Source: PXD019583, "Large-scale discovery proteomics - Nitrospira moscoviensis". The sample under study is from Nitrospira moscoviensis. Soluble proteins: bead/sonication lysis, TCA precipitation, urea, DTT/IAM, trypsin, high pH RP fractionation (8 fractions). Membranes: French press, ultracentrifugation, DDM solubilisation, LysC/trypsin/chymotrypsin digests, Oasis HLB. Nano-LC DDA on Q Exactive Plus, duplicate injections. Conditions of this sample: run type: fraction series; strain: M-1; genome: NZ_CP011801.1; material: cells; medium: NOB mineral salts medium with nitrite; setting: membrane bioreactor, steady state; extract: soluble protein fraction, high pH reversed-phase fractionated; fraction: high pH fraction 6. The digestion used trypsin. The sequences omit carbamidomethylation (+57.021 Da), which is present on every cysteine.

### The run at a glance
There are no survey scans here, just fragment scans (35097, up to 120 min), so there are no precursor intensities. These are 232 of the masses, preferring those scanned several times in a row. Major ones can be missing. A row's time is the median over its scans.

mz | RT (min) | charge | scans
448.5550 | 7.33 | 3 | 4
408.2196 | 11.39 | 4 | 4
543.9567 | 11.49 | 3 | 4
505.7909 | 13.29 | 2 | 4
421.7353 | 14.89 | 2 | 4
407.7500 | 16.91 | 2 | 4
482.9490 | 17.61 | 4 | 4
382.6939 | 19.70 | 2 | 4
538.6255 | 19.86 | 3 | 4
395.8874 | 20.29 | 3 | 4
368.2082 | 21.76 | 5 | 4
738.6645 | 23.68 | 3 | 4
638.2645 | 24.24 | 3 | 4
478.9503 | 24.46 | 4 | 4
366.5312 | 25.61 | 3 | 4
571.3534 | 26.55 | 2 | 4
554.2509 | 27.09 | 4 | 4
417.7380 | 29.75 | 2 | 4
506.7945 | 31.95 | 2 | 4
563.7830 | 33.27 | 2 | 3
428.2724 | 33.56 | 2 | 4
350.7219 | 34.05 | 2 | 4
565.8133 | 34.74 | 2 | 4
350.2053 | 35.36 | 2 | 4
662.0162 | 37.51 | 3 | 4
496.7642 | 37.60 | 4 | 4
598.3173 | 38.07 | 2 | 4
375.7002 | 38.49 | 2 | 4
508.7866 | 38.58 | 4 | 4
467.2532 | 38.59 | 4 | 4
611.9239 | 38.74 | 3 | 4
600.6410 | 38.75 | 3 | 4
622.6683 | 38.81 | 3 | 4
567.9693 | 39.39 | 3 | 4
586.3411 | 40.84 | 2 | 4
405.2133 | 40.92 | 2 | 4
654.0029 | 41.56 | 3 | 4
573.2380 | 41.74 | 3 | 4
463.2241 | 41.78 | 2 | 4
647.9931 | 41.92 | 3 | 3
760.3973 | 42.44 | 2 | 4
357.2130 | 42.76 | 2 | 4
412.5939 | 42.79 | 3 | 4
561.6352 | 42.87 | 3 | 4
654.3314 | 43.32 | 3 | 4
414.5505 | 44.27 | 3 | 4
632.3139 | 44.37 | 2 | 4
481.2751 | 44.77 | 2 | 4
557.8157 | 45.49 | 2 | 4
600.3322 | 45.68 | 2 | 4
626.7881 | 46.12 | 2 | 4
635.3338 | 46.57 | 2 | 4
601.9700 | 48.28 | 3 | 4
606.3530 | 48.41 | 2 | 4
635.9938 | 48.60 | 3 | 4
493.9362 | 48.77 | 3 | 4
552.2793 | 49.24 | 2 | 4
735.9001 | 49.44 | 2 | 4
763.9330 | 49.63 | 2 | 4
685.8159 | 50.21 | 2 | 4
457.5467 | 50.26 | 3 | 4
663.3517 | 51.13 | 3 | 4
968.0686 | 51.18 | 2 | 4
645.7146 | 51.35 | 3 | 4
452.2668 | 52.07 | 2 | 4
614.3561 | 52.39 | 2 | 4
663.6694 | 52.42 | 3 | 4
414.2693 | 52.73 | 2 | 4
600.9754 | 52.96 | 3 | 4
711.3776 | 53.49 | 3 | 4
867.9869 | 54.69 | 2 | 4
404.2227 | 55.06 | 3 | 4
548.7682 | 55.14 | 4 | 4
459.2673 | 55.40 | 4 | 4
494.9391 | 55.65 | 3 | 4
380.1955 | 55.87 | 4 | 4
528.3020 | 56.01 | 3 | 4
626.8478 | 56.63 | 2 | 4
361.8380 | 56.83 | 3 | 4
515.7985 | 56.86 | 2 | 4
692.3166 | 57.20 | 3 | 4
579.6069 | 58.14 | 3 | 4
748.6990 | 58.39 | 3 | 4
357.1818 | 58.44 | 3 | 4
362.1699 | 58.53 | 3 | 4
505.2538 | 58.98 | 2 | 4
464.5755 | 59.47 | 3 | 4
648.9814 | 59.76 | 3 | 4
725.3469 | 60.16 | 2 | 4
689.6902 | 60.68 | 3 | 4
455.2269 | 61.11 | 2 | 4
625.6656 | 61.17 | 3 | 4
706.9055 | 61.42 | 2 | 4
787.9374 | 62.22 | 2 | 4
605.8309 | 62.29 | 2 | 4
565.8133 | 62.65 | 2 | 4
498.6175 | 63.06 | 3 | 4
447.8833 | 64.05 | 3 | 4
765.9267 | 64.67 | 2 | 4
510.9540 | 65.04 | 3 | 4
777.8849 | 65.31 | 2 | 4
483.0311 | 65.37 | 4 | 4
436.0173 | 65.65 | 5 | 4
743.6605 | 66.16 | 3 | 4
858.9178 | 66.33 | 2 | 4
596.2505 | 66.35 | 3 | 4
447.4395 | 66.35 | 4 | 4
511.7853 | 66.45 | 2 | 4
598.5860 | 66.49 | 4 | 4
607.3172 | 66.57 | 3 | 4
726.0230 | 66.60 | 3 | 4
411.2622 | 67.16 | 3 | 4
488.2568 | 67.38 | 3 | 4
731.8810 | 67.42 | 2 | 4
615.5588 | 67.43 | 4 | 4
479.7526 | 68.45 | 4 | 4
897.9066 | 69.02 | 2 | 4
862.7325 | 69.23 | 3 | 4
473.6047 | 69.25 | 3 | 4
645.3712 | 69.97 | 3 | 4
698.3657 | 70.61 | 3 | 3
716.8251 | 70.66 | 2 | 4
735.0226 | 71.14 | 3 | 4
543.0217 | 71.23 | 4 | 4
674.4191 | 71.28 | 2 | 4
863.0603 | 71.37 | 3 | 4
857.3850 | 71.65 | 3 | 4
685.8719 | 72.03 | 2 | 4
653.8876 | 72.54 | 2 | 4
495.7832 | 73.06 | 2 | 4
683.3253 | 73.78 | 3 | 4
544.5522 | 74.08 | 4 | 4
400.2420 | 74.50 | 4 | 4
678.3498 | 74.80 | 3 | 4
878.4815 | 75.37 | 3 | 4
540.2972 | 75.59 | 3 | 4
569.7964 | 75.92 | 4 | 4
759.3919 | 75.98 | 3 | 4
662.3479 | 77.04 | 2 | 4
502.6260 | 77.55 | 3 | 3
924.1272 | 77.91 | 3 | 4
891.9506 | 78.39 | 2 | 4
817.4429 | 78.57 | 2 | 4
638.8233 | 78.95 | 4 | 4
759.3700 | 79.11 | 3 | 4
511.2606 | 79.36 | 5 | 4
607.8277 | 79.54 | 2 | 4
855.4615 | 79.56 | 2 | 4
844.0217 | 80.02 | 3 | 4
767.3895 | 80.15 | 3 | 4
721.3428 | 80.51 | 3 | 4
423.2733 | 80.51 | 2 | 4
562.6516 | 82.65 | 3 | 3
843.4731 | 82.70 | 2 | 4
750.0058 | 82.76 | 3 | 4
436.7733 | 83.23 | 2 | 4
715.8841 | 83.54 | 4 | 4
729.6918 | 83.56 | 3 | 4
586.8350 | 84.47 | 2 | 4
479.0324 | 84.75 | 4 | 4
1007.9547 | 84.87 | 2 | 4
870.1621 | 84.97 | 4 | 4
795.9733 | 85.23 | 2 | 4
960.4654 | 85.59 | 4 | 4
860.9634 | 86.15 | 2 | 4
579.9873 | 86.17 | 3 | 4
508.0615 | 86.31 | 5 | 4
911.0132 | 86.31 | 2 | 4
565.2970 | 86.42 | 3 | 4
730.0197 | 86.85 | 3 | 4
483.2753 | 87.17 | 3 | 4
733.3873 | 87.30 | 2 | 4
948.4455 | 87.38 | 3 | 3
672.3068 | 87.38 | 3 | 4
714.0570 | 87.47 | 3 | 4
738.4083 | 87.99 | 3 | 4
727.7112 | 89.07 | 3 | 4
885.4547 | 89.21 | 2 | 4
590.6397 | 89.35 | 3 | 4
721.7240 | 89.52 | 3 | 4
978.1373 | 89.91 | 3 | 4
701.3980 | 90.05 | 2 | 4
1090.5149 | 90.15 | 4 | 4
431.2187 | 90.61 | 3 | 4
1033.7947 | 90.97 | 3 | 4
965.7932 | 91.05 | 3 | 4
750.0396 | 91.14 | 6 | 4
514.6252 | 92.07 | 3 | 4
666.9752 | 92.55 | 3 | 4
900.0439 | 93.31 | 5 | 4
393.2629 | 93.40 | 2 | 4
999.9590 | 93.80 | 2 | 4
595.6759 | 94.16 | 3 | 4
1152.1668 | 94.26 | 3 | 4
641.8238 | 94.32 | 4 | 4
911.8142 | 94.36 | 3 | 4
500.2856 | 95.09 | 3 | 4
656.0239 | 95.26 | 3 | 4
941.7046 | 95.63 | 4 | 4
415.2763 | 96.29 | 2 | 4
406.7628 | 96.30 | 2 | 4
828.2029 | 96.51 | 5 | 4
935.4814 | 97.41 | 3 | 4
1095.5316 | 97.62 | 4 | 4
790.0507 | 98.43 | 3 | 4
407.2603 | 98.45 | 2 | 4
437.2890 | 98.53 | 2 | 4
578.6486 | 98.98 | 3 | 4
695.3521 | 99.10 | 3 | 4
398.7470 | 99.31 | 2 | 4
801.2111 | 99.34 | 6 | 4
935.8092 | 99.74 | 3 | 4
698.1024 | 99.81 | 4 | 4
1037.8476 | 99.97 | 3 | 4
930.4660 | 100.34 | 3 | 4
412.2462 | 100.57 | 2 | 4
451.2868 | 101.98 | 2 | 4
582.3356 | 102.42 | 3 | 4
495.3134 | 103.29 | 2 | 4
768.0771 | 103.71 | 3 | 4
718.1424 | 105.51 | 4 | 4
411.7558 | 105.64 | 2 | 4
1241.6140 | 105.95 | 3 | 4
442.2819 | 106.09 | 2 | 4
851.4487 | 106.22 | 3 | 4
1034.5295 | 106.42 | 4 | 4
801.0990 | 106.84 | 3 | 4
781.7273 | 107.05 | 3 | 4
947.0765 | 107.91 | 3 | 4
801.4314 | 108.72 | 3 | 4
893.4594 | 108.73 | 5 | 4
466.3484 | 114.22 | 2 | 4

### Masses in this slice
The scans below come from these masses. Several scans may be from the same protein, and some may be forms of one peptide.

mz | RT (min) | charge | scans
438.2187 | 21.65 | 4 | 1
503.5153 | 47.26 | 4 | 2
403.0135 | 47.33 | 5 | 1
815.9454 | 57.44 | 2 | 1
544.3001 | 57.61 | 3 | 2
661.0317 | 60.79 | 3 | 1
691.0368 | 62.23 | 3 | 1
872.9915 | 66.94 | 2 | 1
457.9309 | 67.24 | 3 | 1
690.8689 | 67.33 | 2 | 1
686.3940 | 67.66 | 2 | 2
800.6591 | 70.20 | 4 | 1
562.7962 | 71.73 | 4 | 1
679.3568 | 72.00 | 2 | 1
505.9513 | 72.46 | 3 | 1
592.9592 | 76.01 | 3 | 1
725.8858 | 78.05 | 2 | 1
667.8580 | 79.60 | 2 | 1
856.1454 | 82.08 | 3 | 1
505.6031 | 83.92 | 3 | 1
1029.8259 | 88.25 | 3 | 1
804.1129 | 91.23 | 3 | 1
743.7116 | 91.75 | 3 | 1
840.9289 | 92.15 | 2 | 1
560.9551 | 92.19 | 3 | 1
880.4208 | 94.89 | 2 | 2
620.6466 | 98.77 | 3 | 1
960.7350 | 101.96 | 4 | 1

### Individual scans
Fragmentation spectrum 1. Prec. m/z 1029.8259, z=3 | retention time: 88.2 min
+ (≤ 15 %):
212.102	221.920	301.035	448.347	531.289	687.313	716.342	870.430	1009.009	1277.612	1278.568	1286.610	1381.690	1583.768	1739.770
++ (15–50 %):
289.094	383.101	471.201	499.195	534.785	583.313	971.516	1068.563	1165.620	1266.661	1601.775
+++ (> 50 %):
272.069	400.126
Ranking:
* CQQVQQNFTTLHGYDTPPPLTEAGLDR via the M+1 peak | moderate
* CQQVQQN(+0.98)FTTLHGYDTPPPLTEAGLDR | very weak
Marked peaks (best match):
- 272.069: b2-NH3
- 289.094: b2
- 400.126: b3-NH3
- 499.195: b4-NH3
- 531.289: y5
- 534.785: y10++
- 583.313: y11++
- 971.516: y9
- 1068.563: y10
- 1165.620: y11
- 1266.661: y12
- 1277.612: y23-NH3++
- 1381.690: y13
- 1583.768: y15-H2O
- 1601.775: y15

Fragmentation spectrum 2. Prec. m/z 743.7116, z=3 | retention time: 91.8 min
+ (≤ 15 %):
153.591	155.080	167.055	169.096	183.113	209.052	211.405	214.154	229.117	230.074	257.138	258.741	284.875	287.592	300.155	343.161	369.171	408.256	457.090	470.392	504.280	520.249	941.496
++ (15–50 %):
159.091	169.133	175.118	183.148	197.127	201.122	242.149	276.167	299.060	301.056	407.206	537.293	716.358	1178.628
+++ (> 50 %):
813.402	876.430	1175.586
Ranking:
* SRFEWGLIADLQPPDVETR | strong
Marked peaks:
- 159.091: W immonium
- 175.118: y1
- 201.122: internal DL-CO
- 214.154: internal LQ-CO
- 229.117: internal DL
- 242.149: internal LQ
- 276.167: y2
- 300.155: internal IAD
- 407.206: y7++
- 504.280: y4
- 520.249: b4
- 716.358: y6
- 813.402: y7
- 876.430: b7
- 1175.586: b10

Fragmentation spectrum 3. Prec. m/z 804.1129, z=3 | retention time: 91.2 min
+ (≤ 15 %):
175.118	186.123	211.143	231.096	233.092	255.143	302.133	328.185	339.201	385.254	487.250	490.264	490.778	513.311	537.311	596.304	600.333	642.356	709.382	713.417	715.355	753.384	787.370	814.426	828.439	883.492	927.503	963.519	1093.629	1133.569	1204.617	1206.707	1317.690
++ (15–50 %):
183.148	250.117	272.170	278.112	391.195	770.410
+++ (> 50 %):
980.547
Ranking:
* NYLVDLGKTEAILPIQEQIPR | very strong
Marked peaks:
- 175.118: y1
- 183.148: internal LP-CO
- 186.123: internal GK
- 211.143: internal LP
- 231.096: internal TE
- 250.117: a2
- 255.143: y2-NH3
- 272.170: y2
- 278.112: b2
- 302.133: internal TEA
- 328.185: internal LVD
- 339.201: internal PIQ
- 385.254: y3
- 391.195: b3
- 490.264: b4
- 490.778: y8++
- 513.311: y4
- 596.304: internal PIQEQ
- 642.356: y5
- 709.382: internal PIQEQI
- 753.384: y6-NH3
- 770.410: y6
- 883.492: y7
- 963.519: y8-NH3
- 980.547: y8
- 1093.629: y9
- 1133.569: b10
- 1204.617: b11
- 1206.707: y10
- 1317.690: b12

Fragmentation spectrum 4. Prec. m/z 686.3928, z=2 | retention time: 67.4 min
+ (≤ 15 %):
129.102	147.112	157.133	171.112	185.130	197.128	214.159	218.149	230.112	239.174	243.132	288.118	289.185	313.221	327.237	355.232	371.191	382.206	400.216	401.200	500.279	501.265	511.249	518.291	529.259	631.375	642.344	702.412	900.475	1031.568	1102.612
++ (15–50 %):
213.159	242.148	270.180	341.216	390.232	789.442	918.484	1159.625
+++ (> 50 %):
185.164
Ranking:
* VIGAIESALQTAAK | very strong
Marked peaks:
- 129.102: y1-H2O
- 147.112: y1
- 171.112: internal IG
- 185.164: a2
- 213.159: b2
- 218.149: y2
- 230.112: internal QT
- 242.148: internal LQ
- 243.132: internal IE
- 270.180: b3
- 288.118: internal ESA
- 289.185: y3
- 313.221: a4
- 341.216: b4
- 355.232: internal IGAI
- 371.191: internal GAIE
- 390.232: y4
- 400.216: internal SALQ
- 401.200: internal AIES
- 500.279: y5-H2O
- 501.265: y5-NH3
- 518.291: y5
- 631.375: y6
- 702.412: y7
- 789.442: y8
- 900.475: y9-H2O
- 918.484: y9
- 1031.568: y10
- 1102.612: y11
- 1159.625: y12

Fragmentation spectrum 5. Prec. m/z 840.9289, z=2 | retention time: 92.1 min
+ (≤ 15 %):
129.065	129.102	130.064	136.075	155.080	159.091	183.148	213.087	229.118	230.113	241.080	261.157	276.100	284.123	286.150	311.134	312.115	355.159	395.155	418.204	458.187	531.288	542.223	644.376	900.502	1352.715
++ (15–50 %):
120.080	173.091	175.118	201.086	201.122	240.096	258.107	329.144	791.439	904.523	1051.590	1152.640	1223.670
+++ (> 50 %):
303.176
Ranking:
* AEQEATFIFLLDQR | very strong
Marked peaks:
- 120.080: F immonium
- 173.091: a2
- 175.118: y1
- 201.086: b2
- 201.122: internal LD-CO
- 229.118: internal LD
- 230.113: internal EQ-CO
- 240.096: internal EQ-H2O
- 258.107: internal EQ
- 261.157: internal FI
- 286.150: y2-NH3
- 303.176: y2
- 311.134: b3-H2O
- 312.115: b3-NH3
- 329.144: b3
- 418.204: y3
- 458.187: b4
- 531.288: y4
- 644.376: y5
- 791.439: y6
- 904.523: y7
- 1051.590: y8
- 1152.640: y9
- 1223.670: y10
- 1352.715: y11

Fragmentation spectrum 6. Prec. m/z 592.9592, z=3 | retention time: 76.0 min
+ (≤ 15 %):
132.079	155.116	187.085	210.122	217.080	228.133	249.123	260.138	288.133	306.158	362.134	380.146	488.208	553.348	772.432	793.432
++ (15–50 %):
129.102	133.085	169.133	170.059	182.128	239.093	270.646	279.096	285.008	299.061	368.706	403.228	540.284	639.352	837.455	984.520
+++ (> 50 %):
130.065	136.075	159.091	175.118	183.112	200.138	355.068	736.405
Ranking:
* QVYDTWFTPVHLDR | very strong
Marked peaks:
- 136.075: Y immonium
- 159.091: W immonium
- 175.118: y1
- 200.138: a2
- 210.122: b2-H2O
- 217.080: internal DT
- 228.133: b2
- 249.123: internal FT
- 260.138: internal TW-CO
- 270.646: y4++
- 279.096: internal YD
- 288.133: internal TW
- 362.134: internal YDT-H2O
- 368.706: y6++
- 380.146: internal YDT
- 403.228: y3
- 488.208: b4-H2O
- 540.284: y4
- 639.352: y5
- 736.405: y6
- 837.455: y7
- 984.520: y8

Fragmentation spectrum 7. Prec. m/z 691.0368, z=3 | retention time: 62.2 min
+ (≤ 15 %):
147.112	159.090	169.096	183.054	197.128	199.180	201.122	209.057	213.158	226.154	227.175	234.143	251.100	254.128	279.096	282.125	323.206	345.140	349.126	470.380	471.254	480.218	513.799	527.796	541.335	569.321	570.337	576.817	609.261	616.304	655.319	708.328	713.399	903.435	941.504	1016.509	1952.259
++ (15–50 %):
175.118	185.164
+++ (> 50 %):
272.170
Ranking:
* ELRGEKIDIITWTQDPR via the M+1 peak | strong
Marked peaks:
- 159.090: W immonium
- 175.118: y1
- 199.180: internal II-CO
- 227.175: internal II
- 272.170: y2
- 345.140: internal TQD
- 471.254: b8++
- 527.796: b9++
- 616.304: y5
- 713.399: b6
- 903.435: y7
- 941.504: b8
- 1016.509: y8

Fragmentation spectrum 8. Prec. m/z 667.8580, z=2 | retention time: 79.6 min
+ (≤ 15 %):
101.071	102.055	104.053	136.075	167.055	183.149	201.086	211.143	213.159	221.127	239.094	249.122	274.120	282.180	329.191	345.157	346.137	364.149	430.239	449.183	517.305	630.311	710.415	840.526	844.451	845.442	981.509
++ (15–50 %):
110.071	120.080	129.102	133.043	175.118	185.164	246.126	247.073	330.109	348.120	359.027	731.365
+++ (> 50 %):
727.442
Ranking:
* MDTFLPIGTALR | very strong
Marked peaks:
- 104.053: M immonium
- 120.080: F immonium
- 175.118: y1
- 247.073: b2
- 330.109: b3-H2O
- 346.137: internal DTF-H2O
- 348.120: b3
- 364.149: internal DTF
- 517.305: y5
- 710.415: y7-NH3
- 727.442: y7
- 840.526: y8

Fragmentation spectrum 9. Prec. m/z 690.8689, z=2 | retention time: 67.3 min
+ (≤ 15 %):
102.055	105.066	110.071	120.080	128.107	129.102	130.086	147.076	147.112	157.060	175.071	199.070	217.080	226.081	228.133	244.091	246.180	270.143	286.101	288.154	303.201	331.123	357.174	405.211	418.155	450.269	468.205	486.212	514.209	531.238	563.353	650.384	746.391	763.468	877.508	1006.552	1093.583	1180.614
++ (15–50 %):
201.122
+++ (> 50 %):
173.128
Ranking:
* SISSENISLFGVK | very strong
Marked peaks:
- 102.055: E immonium
- 120.080: F immonium
- 129.102: y1-H2O
- 130.086: y1-NH3
- 147.076: internal SS-CO
- 147.112: y1
- 157.060: internal SS-H2O
- 173.128: a2
- 175.071: internal SS
- 199.070: internal SE-H2O
- 201.122: b2
- 217.080: internal SE
- 226.081: internal EN-H2O
- 228.133: internal NI
- 244.091: internal EN
- 246.180: y2
- 270.143: b3-H2O
- 288.154: b3
- 303.201: y3
- 331.123: internal SEN
- 357.174: b4-H2O
- 405.211: internal SLFG
- 418.155: internal SSEN
- 450.269: y4
- 486.212: b5-H2O
- 563.353: y5
- 650.384: y6
- 763.468: y7
- 877.508: y8
- 1006.552: y9
- 1093.583: y10
- 1180.614: y11

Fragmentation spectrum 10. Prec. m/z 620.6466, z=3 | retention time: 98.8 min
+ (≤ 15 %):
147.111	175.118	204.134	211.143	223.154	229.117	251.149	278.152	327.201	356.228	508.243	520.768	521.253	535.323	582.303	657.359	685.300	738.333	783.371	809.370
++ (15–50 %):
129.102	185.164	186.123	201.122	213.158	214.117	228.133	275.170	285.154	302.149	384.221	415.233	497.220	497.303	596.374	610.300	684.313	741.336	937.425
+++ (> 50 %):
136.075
Ranking:
* HIDMLMIDDIQFLAGK | very strong
Marked peaks:
- 129.102: y1-H2O
- 147.111: y1
- 186.123: y2-H2O
- 204.134: y2
- 223.154: a2
- 251.149: b2
- 275.170: y3
- 497.220: b4
- 535.323: y5
- 582.303: a5
- 610.300: b5
- 741.336: b6
Probable second peptide in the scan: IVGGVAVINVGAATETEMK [z=3] - b2 213.158, y2 278.152, b4 327.201, b6 497.303, y4 508.243, b7 596.374, y6 738.333, y7 809.370, y9 937.425

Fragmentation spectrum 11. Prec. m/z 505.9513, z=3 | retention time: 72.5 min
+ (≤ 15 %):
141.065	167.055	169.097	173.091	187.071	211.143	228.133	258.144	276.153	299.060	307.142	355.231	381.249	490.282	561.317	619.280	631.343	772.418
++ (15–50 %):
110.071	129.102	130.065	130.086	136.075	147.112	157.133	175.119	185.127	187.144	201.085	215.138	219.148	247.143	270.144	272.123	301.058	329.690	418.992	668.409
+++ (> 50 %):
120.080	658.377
Ranking:
* VFIAEALNPATIEK | very strong
Marked peaks:
- 120.080: F immonium
- 129.102: y1-H2O
- 130.086: y1-NH3
- 147.112: y1
- 157.133: internal IA-CO
- 169.097: internal PA
- 173.091: internal AT
- 185.127: internal IA
- 187.144: internal TI-CO
- 201.085: internal AE
- 215.138: internal TI
- 219.148: a2
- 228.133: internal LN
- 247.143: b2
- 258.144: y2-H2O
- 270.144: internal PAT
- 272.123: internal AEA
- 276.153: y2
- 329.690: y6++
- 490.282: y4
- 561.317: y5
- 631.343: b6
- 658.377: y6
- 772.418: y7

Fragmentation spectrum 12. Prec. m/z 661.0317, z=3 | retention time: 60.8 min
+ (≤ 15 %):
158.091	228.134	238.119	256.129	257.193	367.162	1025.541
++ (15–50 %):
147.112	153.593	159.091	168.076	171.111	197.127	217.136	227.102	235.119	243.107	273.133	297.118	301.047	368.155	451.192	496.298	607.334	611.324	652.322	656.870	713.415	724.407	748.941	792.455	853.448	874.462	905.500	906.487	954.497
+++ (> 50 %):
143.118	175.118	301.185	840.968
Ranking:
* AVEPSALVTTNIPQRLDR via the M+1 peak | strong
Marked peaks:
- 143.118: a2
- 158.091: y1-NH3
- 171.111: b2
- 175.118: y1
- 227.102: internal EP
- 228.134: internal NI
- 238.119: internal PSA-H2O
- 256.129: internal PSA
- 607.334: y10++
- 656.870: y11++
- 713.415: y12++
- 748.941: y13++
- 792.455: y14++
- 840.968: y15++
- 905.500: y16++

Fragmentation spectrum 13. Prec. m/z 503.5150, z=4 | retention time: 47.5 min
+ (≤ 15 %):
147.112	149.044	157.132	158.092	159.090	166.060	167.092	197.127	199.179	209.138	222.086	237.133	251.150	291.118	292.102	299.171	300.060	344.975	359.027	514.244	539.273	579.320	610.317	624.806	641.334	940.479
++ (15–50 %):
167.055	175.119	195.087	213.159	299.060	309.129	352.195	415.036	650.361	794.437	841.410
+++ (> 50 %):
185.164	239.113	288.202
Ranking:
* THLLNAIGNHVAEHTDLR | very strong
Marked peaks:
- 158.092: y1-NH3
- 175.119: y1
- 209.138: internal HV-CO
- 237.133: internal HV
- 239.113: b2
- 251.150: internal HL
- 288.202: y2
- 299.171: internal LNA
- 309.129: internal GNH
- 352.195: b3
- 539.273: y9++
- 579.320: b5
- 624.806: y11++
- 641.334: y5
- 650.361: b6
- 841.410: y7
- 940.479: y8

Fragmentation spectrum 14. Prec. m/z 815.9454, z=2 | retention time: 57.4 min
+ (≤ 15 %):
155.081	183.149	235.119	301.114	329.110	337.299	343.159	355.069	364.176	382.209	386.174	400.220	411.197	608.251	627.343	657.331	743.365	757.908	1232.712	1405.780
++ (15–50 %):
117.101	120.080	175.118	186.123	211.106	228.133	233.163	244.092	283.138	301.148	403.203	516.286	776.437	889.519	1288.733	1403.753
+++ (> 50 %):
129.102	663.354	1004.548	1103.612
Ranking:
* VQDGKVDLIFINNR | very strong
Marked peaks:
- 120.080: F immonium
- 175.118: y1
- 186.123: internal GK
- 211.106: b2-NH3
- 228.133: b2
- 244.092: internal QD
- 301.114: internal QDG
- 301.148: internal DGK
- 343.159: b3
- 386.174: y3-NH3
- 400.220: internal DGKV
- 403.203: y3
- 516.286: y4
- 627.343: b6
- 663.354: y5
- 776.437: y6
- 889.519: y7
- 1004.548: y8
- 1103.612: y9
- 1288.733: y11
- 1403.753: y12

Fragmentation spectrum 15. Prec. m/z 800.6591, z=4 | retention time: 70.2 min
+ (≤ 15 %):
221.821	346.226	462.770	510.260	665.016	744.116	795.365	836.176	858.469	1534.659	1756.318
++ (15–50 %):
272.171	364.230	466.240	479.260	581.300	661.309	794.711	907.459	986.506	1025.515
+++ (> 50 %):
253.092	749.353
Ranking:
* LLHDPLTTFLSEREPKPDTMKPADYQR via the M+1 peak | weak
Marked peaks:
- 253.092: internal HD
- 346.226: b3-H2O
- 364.230: b3
- 466.240: y3
- 479.260: b4
- 661.309: y11++
- 749.353: y6
- 907.459: y23+++

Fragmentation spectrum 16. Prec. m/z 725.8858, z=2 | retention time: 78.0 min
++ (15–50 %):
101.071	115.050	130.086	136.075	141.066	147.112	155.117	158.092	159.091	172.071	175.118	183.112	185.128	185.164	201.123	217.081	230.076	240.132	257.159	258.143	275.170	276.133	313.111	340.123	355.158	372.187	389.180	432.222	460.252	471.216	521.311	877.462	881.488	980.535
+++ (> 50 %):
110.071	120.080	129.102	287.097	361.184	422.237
Ranking:
* GGGDLAVNFVVFQK | very strong
Marked peaks:
- 101.071: Q immonium
- 115.050: b2
- 120.080: F immonium
- 129.102: y1-H2O
- 130.086: y1-NH3
- 147.112: y1
- 172.071: b3
- 230.076: internal GGD
- 257.159: y2-H2O
- 258.143: y2-NH3
- 275.170: y2
- 287.097: b4
- 361.184: internal VNF
- 422.237: y3
- 432.222: internal AVNF
- 460.252: internal VNFV
- 471.216: b6
- 521.311: y4
- 881.488: y7

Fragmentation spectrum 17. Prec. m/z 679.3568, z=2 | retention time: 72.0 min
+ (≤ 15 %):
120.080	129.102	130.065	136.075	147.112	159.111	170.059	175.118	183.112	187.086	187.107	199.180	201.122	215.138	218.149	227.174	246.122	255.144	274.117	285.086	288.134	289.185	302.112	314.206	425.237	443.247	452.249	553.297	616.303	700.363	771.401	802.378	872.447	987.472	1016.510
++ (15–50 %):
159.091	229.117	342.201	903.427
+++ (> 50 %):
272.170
Ranking:
* IDIITWTQDPR | very strong
Marked peaks:
- 159.091: W immonium
- 175.118: y1
- 199.180: internal II-CO
- 201.122: a2
- 215.138: internal IT
- 227.174: internal II
- 229.117: b2
- 255.144: y2-NH3
- 272.170: y2
- 288.134: internal TW
- 314.206: a3
- 342.201: b3
- 443.247: internal DIIT
- 616.303: y5
- 802.378: y6
- 903.427: y7
- 1016.510: y8
Probable second peptide in the scan: VSWDTAFTYAAK [z=2] - y1 147.112, b2 187.107, y2 218.149, y3 289.185, y4 452.249, y5 553.297, y6 700.363, y7 771.401, y8 872.447, y9 987.472

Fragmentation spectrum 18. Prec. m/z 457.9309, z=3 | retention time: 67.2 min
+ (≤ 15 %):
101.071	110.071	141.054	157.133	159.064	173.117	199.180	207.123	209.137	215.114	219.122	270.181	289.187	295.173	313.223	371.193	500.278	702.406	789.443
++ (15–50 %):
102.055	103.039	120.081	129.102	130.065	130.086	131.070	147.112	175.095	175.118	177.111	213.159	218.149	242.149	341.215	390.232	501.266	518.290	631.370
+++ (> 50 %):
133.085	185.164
Same neutral mass as scan 4, in a different charge state and at about the same time. Recurring here: that scan's y1, y2, y3, y4, y5, y6, y7 and y8.
Ranking:
* VIGAIESALQTAAK | very strong
Marked peaks:
- 101.071: Q immonium
- 102.055: E immonium
- 129.102: y1-H2O
- 130.086: y1-NH3
- 147.112: y1
- 185.164: a2
- 213.159: b2
- 218.149: y2
- 242.149: internal IGA
- 270.181: b3
- 289.187: y3
- 313.223: a4
- 341.215: b4
- 371.193: internal GAIE
- 390.232: y4
- 500.278: y5-H2O
- 501.266: y5-NH3
- 518.290: y5
- 631.370: y6
- 702.406: y7
- 789.443: y8

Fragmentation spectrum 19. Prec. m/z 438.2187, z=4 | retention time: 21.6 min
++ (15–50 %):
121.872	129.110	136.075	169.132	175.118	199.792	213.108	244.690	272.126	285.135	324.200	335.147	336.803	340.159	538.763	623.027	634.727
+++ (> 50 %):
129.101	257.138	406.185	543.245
Ranking:
* HFGGKDHTTIIHACR | strong
Marked peaks:
- 175.118: y1
- 257.138: y6+++
- 272.126: y4++
- 285.135: b2
- 335.147: y2
- 340.159: internal HTT
- 406.185: y3
- 538.763: b10-H2O++
- 543.245: y4

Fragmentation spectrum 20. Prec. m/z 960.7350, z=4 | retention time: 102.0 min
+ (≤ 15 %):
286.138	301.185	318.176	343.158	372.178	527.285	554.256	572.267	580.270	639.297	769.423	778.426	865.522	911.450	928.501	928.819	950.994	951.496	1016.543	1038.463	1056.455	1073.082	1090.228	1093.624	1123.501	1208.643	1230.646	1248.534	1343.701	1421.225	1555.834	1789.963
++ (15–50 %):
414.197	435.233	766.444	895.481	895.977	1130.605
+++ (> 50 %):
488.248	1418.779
Ranking:
* GTGLDQPGSWGPPETVDLIEPHHPLDEVVTTLLYR via the M+1 peak | strong
Marked peaks:
- 286.138: internal GLD
- 372.178: internal PHH
- 414.197: internal GLDQ
- 554.256: b6-H2O
- 572.267: b6
- 639.297: internal PPETVD
- 766.444: y6
- 769.423: y13-H2O++
- 778.426: y13++
- 865.522: y7
- 895.481: y15++
- 895.977: y15++ isotope
- 928.501: y24+++
- 950.994: y16-H2O++
- 951.496: y16-NH3++
- 1016.543: y17++
- 1038.463: b11-H2O
- 1056.455: b11
- 1073.082: y18++
- 1093.624: y9
- 1130.605: y19++
- 1208.643: y10
- 1230.646: y21++
- 1343.701: y23++
- 1418.779: y12
- 1555.834: y13
- 1789.963: y15

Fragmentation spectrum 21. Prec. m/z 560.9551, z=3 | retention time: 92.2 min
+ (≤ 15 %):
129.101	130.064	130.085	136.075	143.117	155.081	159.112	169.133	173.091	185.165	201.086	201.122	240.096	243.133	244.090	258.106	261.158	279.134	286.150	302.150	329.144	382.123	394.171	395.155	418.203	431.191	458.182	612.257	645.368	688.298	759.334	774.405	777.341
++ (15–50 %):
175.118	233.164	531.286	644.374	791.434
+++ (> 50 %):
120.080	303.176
The same neutral mass as scan 5, at another charge and at about the same time. Recurring here: scan 5's b3, b4, y1, y2, y3, y4, y5 and y6.
Ranking:
* AEQEATFIFLLDQR | very strong
Marked peaks:
- 120.080: F immonium
- 173.091: a2
- 175.118: y1
- 201.086: b2
- 233.164: internal FI-CO
- 240.096: internal EQ-H2O
- 244.090: internal DQ
- 258.106: internal EQ
- 261.158: internal FI
- 286.150: y2-NH3
- 303.176: y2
- 329.144: b3
- 418.203: y3
- 458.182: b4
- 531.286: y4
- 612.257: b6-H2O
- 644.374: y5
- 759.334: b7-H2O
- 774.405: y6-NH3
- 777.341: b7
- 791.434: y6

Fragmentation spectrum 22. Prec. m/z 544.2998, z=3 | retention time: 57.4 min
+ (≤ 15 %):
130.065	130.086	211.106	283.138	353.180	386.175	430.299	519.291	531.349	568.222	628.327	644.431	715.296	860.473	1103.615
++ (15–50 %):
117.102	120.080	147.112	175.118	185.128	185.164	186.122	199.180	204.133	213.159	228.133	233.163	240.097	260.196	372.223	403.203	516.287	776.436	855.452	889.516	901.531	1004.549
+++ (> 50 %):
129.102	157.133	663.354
Same neutral mass as scan 14, at another charge and at about the same time. Shared peaks include that scan's y1, y3, y4, y5, y6, y7, y8 and y9.
Ranking:
* VQDGKVDLIFINNR | very strong
Marked peaks:
- 120.080: F immonium
- 175.118: y1
- 186.122: internal GK
- 211.106: b2-NH3
- 228.133: b2
- 386.175: y3-NH3
- 403.203: y3
- 516.287: y4
- 663.354: y5
- 776.436: y6
- 855.452: b8
- 889.516: y7
- 1004.549: y8
- 1103.615: y9

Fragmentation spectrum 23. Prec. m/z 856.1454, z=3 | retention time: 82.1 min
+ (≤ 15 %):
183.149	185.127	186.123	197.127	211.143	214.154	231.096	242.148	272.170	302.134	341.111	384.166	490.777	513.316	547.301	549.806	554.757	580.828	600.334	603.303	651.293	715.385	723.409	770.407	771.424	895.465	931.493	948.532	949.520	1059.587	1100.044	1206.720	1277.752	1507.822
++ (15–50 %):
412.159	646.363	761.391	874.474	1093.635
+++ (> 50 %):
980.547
Compared with scan 3, the neutral mass is about 156.10 Da heavier. Recurring here: scan 3's y2, y4, y6, y8, y8++, y9 and y10. Moved by the same mass: that scan's b3 to 547.301 (b4 here), b4 to 646.363 (b5 here).
Ranking:
* RNYLVDLGKTEAILPIQEQIPR | very strong
Marked peaks:
- 183.149: internal LP-CO
- 185.127: internal AI
- 186.123: internal GK
- 211.143: internal LP
- 214.154: internal IQ-CO
- 231.096: internal TE
- 242.148: internal IQ
- 272.170: y2
- 302.134: internal TEA
- 490.777: y8++
- 513.316: y4
- 547.301: b4
- 580.828: b10++
- 646.363: b5
- 761.391: b6
- 770.407: y6
- 874.474: b7
- 931.493: b8
- 980.547: y8
- 1059.587: b9
- 1093.635: y9
- 1206.720: y10
- 1277.752: y11
- 1507.822: y13

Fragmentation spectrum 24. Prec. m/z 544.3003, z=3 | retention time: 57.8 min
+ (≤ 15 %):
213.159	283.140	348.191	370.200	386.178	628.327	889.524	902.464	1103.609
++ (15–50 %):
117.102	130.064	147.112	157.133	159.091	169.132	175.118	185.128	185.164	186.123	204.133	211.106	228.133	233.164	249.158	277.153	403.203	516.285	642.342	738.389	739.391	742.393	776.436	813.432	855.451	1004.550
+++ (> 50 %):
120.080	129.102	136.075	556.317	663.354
The same precursor as scan 22 and at about the same time. Recurring here: that scan's y1, y3, y4, y5, y6, y7, y8 and y9.
Ranking:
* VQDGKVDLIFINNR | very strong
Marked peaks:
- 120.080: F immonium
- 175.118: y1
- 211.106: b2-NH3
- 228.133: b2
- 386.178: y3-NH3
- 403.203: y3
- 516.285: y4
- 663.354: y5
- 776.436: y6
- 855.451: b8
- 889.524: y7
- 1004.550: y8
- 1103.609: y9

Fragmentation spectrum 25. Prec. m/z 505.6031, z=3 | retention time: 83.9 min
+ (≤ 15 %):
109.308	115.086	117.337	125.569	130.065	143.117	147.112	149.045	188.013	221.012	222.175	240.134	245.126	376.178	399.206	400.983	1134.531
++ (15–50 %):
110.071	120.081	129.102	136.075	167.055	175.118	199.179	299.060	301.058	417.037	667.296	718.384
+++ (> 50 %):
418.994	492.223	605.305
Ranking:
* QGDLVNGIILGMER | strong
Marked peaks:
- 175.118: y1
- 492.223: y4
- 605.305: y5
- 667.296: b7-NH3
- 718.384: y6

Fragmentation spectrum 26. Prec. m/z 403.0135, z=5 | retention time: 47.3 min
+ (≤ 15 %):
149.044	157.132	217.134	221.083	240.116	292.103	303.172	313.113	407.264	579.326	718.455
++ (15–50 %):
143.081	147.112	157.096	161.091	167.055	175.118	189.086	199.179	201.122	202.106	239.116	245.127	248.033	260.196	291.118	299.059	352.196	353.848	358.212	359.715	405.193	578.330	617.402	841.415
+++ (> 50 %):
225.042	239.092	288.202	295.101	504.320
Same neutral mass as scan 13, at another charge and at about the same time. Recurring here: that scan's b2, b3, b5, y1, y2 and y7.
Ranking:
* THLLNAIGNHVAEHTDLR | strong
Marked peaks:
- 175.118: y1
- 239.116: b2
- 288.202: y2
- 352.196: b3
- 579.326: b5
- 841.415: y7

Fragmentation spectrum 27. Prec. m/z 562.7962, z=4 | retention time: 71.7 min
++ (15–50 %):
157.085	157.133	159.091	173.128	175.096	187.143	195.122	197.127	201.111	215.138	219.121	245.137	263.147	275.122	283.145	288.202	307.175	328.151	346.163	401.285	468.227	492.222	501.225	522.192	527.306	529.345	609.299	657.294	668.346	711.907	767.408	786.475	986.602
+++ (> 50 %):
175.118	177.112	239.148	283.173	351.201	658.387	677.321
Ranking:
* ESDHALHQTLESLKEQILR via the M+1 peak | strong
Marked peaks:
- 175.118: y1
- 288.202: y2
- 401.285: y3
- 501.225: b9-H2O++
- 522.192: b5-H2O
- 529.345: y4
- 658.387: y5
- 786.475: y6
- 986.602: y8

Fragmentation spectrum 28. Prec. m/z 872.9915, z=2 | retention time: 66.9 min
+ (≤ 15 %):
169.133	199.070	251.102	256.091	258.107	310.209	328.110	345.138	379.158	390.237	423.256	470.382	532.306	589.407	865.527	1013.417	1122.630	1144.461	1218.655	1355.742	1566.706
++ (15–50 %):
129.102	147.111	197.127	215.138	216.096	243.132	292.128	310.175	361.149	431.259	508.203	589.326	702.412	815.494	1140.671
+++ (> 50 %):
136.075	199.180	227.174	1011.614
Ranking:
* IIYSQEPVILGTGGGIK | very strong
Marked peaks:
- 129.102: y1-H2O
- 136.075: Y immonium
- 147.111: y1
- 169.133: internal PV-CO
- 197.127: internal PV
- 199.180: a2
- 216.096: internal SQ
- 227.174: b2
- 251.102: internal YS
- 258.107: internal QE
- 310.209: internal PVI
- 345.138: internal SQE
- 361.149: internal YSQ-H2O
- 379.158: internal YSQ
- 390.237: b3
- 431.259: y5
- 508.203: internal YSQE
- 532.306: y6
- 589.326: y7
- 702.412: y8
- 815.494: y9
- 1011.614: y11
- 1355.742: y14

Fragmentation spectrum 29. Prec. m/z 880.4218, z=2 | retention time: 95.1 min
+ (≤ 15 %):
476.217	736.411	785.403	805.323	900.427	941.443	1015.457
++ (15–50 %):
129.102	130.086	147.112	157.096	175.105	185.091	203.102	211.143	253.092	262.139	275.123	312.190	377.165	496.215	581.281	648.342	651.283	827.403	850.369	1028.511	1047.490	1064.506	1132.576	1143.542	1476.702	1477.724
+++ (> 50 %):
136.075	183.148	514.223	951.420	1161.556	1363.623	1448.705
Ranking:
* (-17.03)-QVYDTWFTPVHLDR | weak
* GFDASALNRDGRSTHR | very weak
Marked peaks (best match):
- 136.075: Y immonium
- 736.411: y6

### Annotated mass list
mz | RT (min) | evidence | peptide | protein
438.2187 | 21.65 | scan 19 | HFGGKDHTTIIHACR | dnaA
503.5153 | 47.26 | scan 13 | THLLNAIGNHVAEHTDLR | dnaA
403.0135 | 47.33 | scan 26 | THLLNAIGNHVAEHTDLR | dnaA
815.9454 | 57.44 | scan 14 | VQDGKVDLIFINNR | Uncharacterized protein (A0A0K2G791)
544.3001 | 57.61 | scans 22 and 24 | VQDGKVDLIFINNR | Uncharacterized protein (A0A0K2G791)
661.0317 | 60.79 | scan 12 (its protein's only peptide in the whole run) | AVEPSALVTTNIPQRLDR via the M+1 peak | Major facilitator superfamily MFS_1 (A0A0K2GBT7) (rests on one peptide)
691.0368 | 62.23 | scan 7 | ELRGEKIDIITWTQDPR via the M+1 peak | nusA
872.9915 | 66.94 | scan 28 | IIYSQEPVILGTGGGIK | Putative Nucleotidyl transferase (A0A0K2GGR4)
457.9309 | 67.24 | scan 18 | VIGAIESALQTAAK | nusA
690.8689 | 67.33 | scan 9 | SISSENISLFGVK | Uncharacterized protein (A0A0K2G791)
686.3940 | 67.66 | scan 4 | VIGAIESALQTAAK | nusA
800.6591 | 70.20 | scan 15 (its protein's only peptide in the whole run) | LLHDPLTTFLSEREPKPDTMKPADYQR via the M+1 peak (uncertain) | Alternative thymidylate synthase-like protein (A0A0K2GJU8), if the peptide is right (rests on one peptide)
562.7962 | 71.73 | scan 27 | ESDHALHQTLESLKEQILR via the M+1 peak | dnaA
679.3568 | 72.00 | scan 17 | IDIITWTQDPR | nusA
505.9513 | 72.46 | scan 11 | VFIAEALNPATIEK | nusA
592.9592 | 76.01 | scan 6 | QVYDTWFTPVHLDR | dnaA
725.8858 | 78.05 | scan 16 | GGGDLAVNFVVFQK | dnaA
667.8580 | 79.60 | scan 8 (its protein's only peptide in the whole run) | MDTFLPIGTALR | psd (rests on one peptide)
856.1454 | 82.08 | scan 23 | RNYLVDLGKTEAILPIQEQIPR | nusA
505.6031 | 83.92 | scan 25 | QGDLVNGIILGMER | nusA
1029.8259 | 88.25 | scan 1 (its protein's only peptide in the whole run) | CQQVQQNFTTLHGYDTPPPLTEAGLDR via the M+1 peak (uncertain) | Alternative thymidylate synthase-like protein (A0A0K2GJU8) (rests on one peptide)
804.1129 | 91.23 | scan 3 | NYLVDLGKTEAILPIQEQIPR | nusA
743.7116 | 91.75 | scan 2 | SRFEWGLIADLQPPDVETR | dnaA
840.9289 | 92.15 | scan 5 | AEQEATFIFLLDQR | Uncharacterized protein (A0A0K2G791)
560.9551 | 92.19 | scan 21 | AEQEATFIFLLDQR | Uncharacterized protein (A0A0K2G791)
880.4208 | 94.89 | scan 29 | (-17.03)-QVYDTWFTPVHLDR (uncertain) | dnaA, if the peptide is right
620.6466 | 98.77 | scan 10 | HIDMLMIDDIQFLAGK | dnaA
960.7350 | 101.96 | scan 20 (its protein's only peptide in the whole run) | GTGLDQPGSWGPPETVDLIEPHHPLDEVVTTLLYR via the M+1 peak | Alternative thymidylate synthase-like protein (A0A0K2GJU8) (rests on one peptide)

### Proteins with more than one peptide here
- Scans 1 and 20: 2 peptides of Alternative thymidylate synthase-like protein (NITMOv2_4862, A0A0K2GJU8). These scans cover residues 271-305 and 373-399 of its 495 residues. Scan 15 may belong here too.
- Scans 2, 6, 10, 13, 16, 19, 26 and 27: 7 peptides of Chromosomal replication initiator protein DnaA (dnaA, A0A0K2G696). These scans cover residues 21-34, 70-83, 159-176, 207-222, 263-281, 407-421 and 428-446 of its 447 residues. Scan 29 may belong here too.
- Scans 3, 4, 7, 11, 17, 18, 23 and 25: 7 peptides of Transcription termination/antitermination protein NusA (nusA, A0A0K2GIS2). These scans cover residues 23-36, 134-169 and 264-294 of its 389 residues.
- Scans 5, 9, 14, 21, 22 and 24: 3 peptides of Uncharacterized protein (NITMOv2_0369, A0A0K2G791). These scans cover residues 40-52, 74-87 and 98-111 of its 175 residues.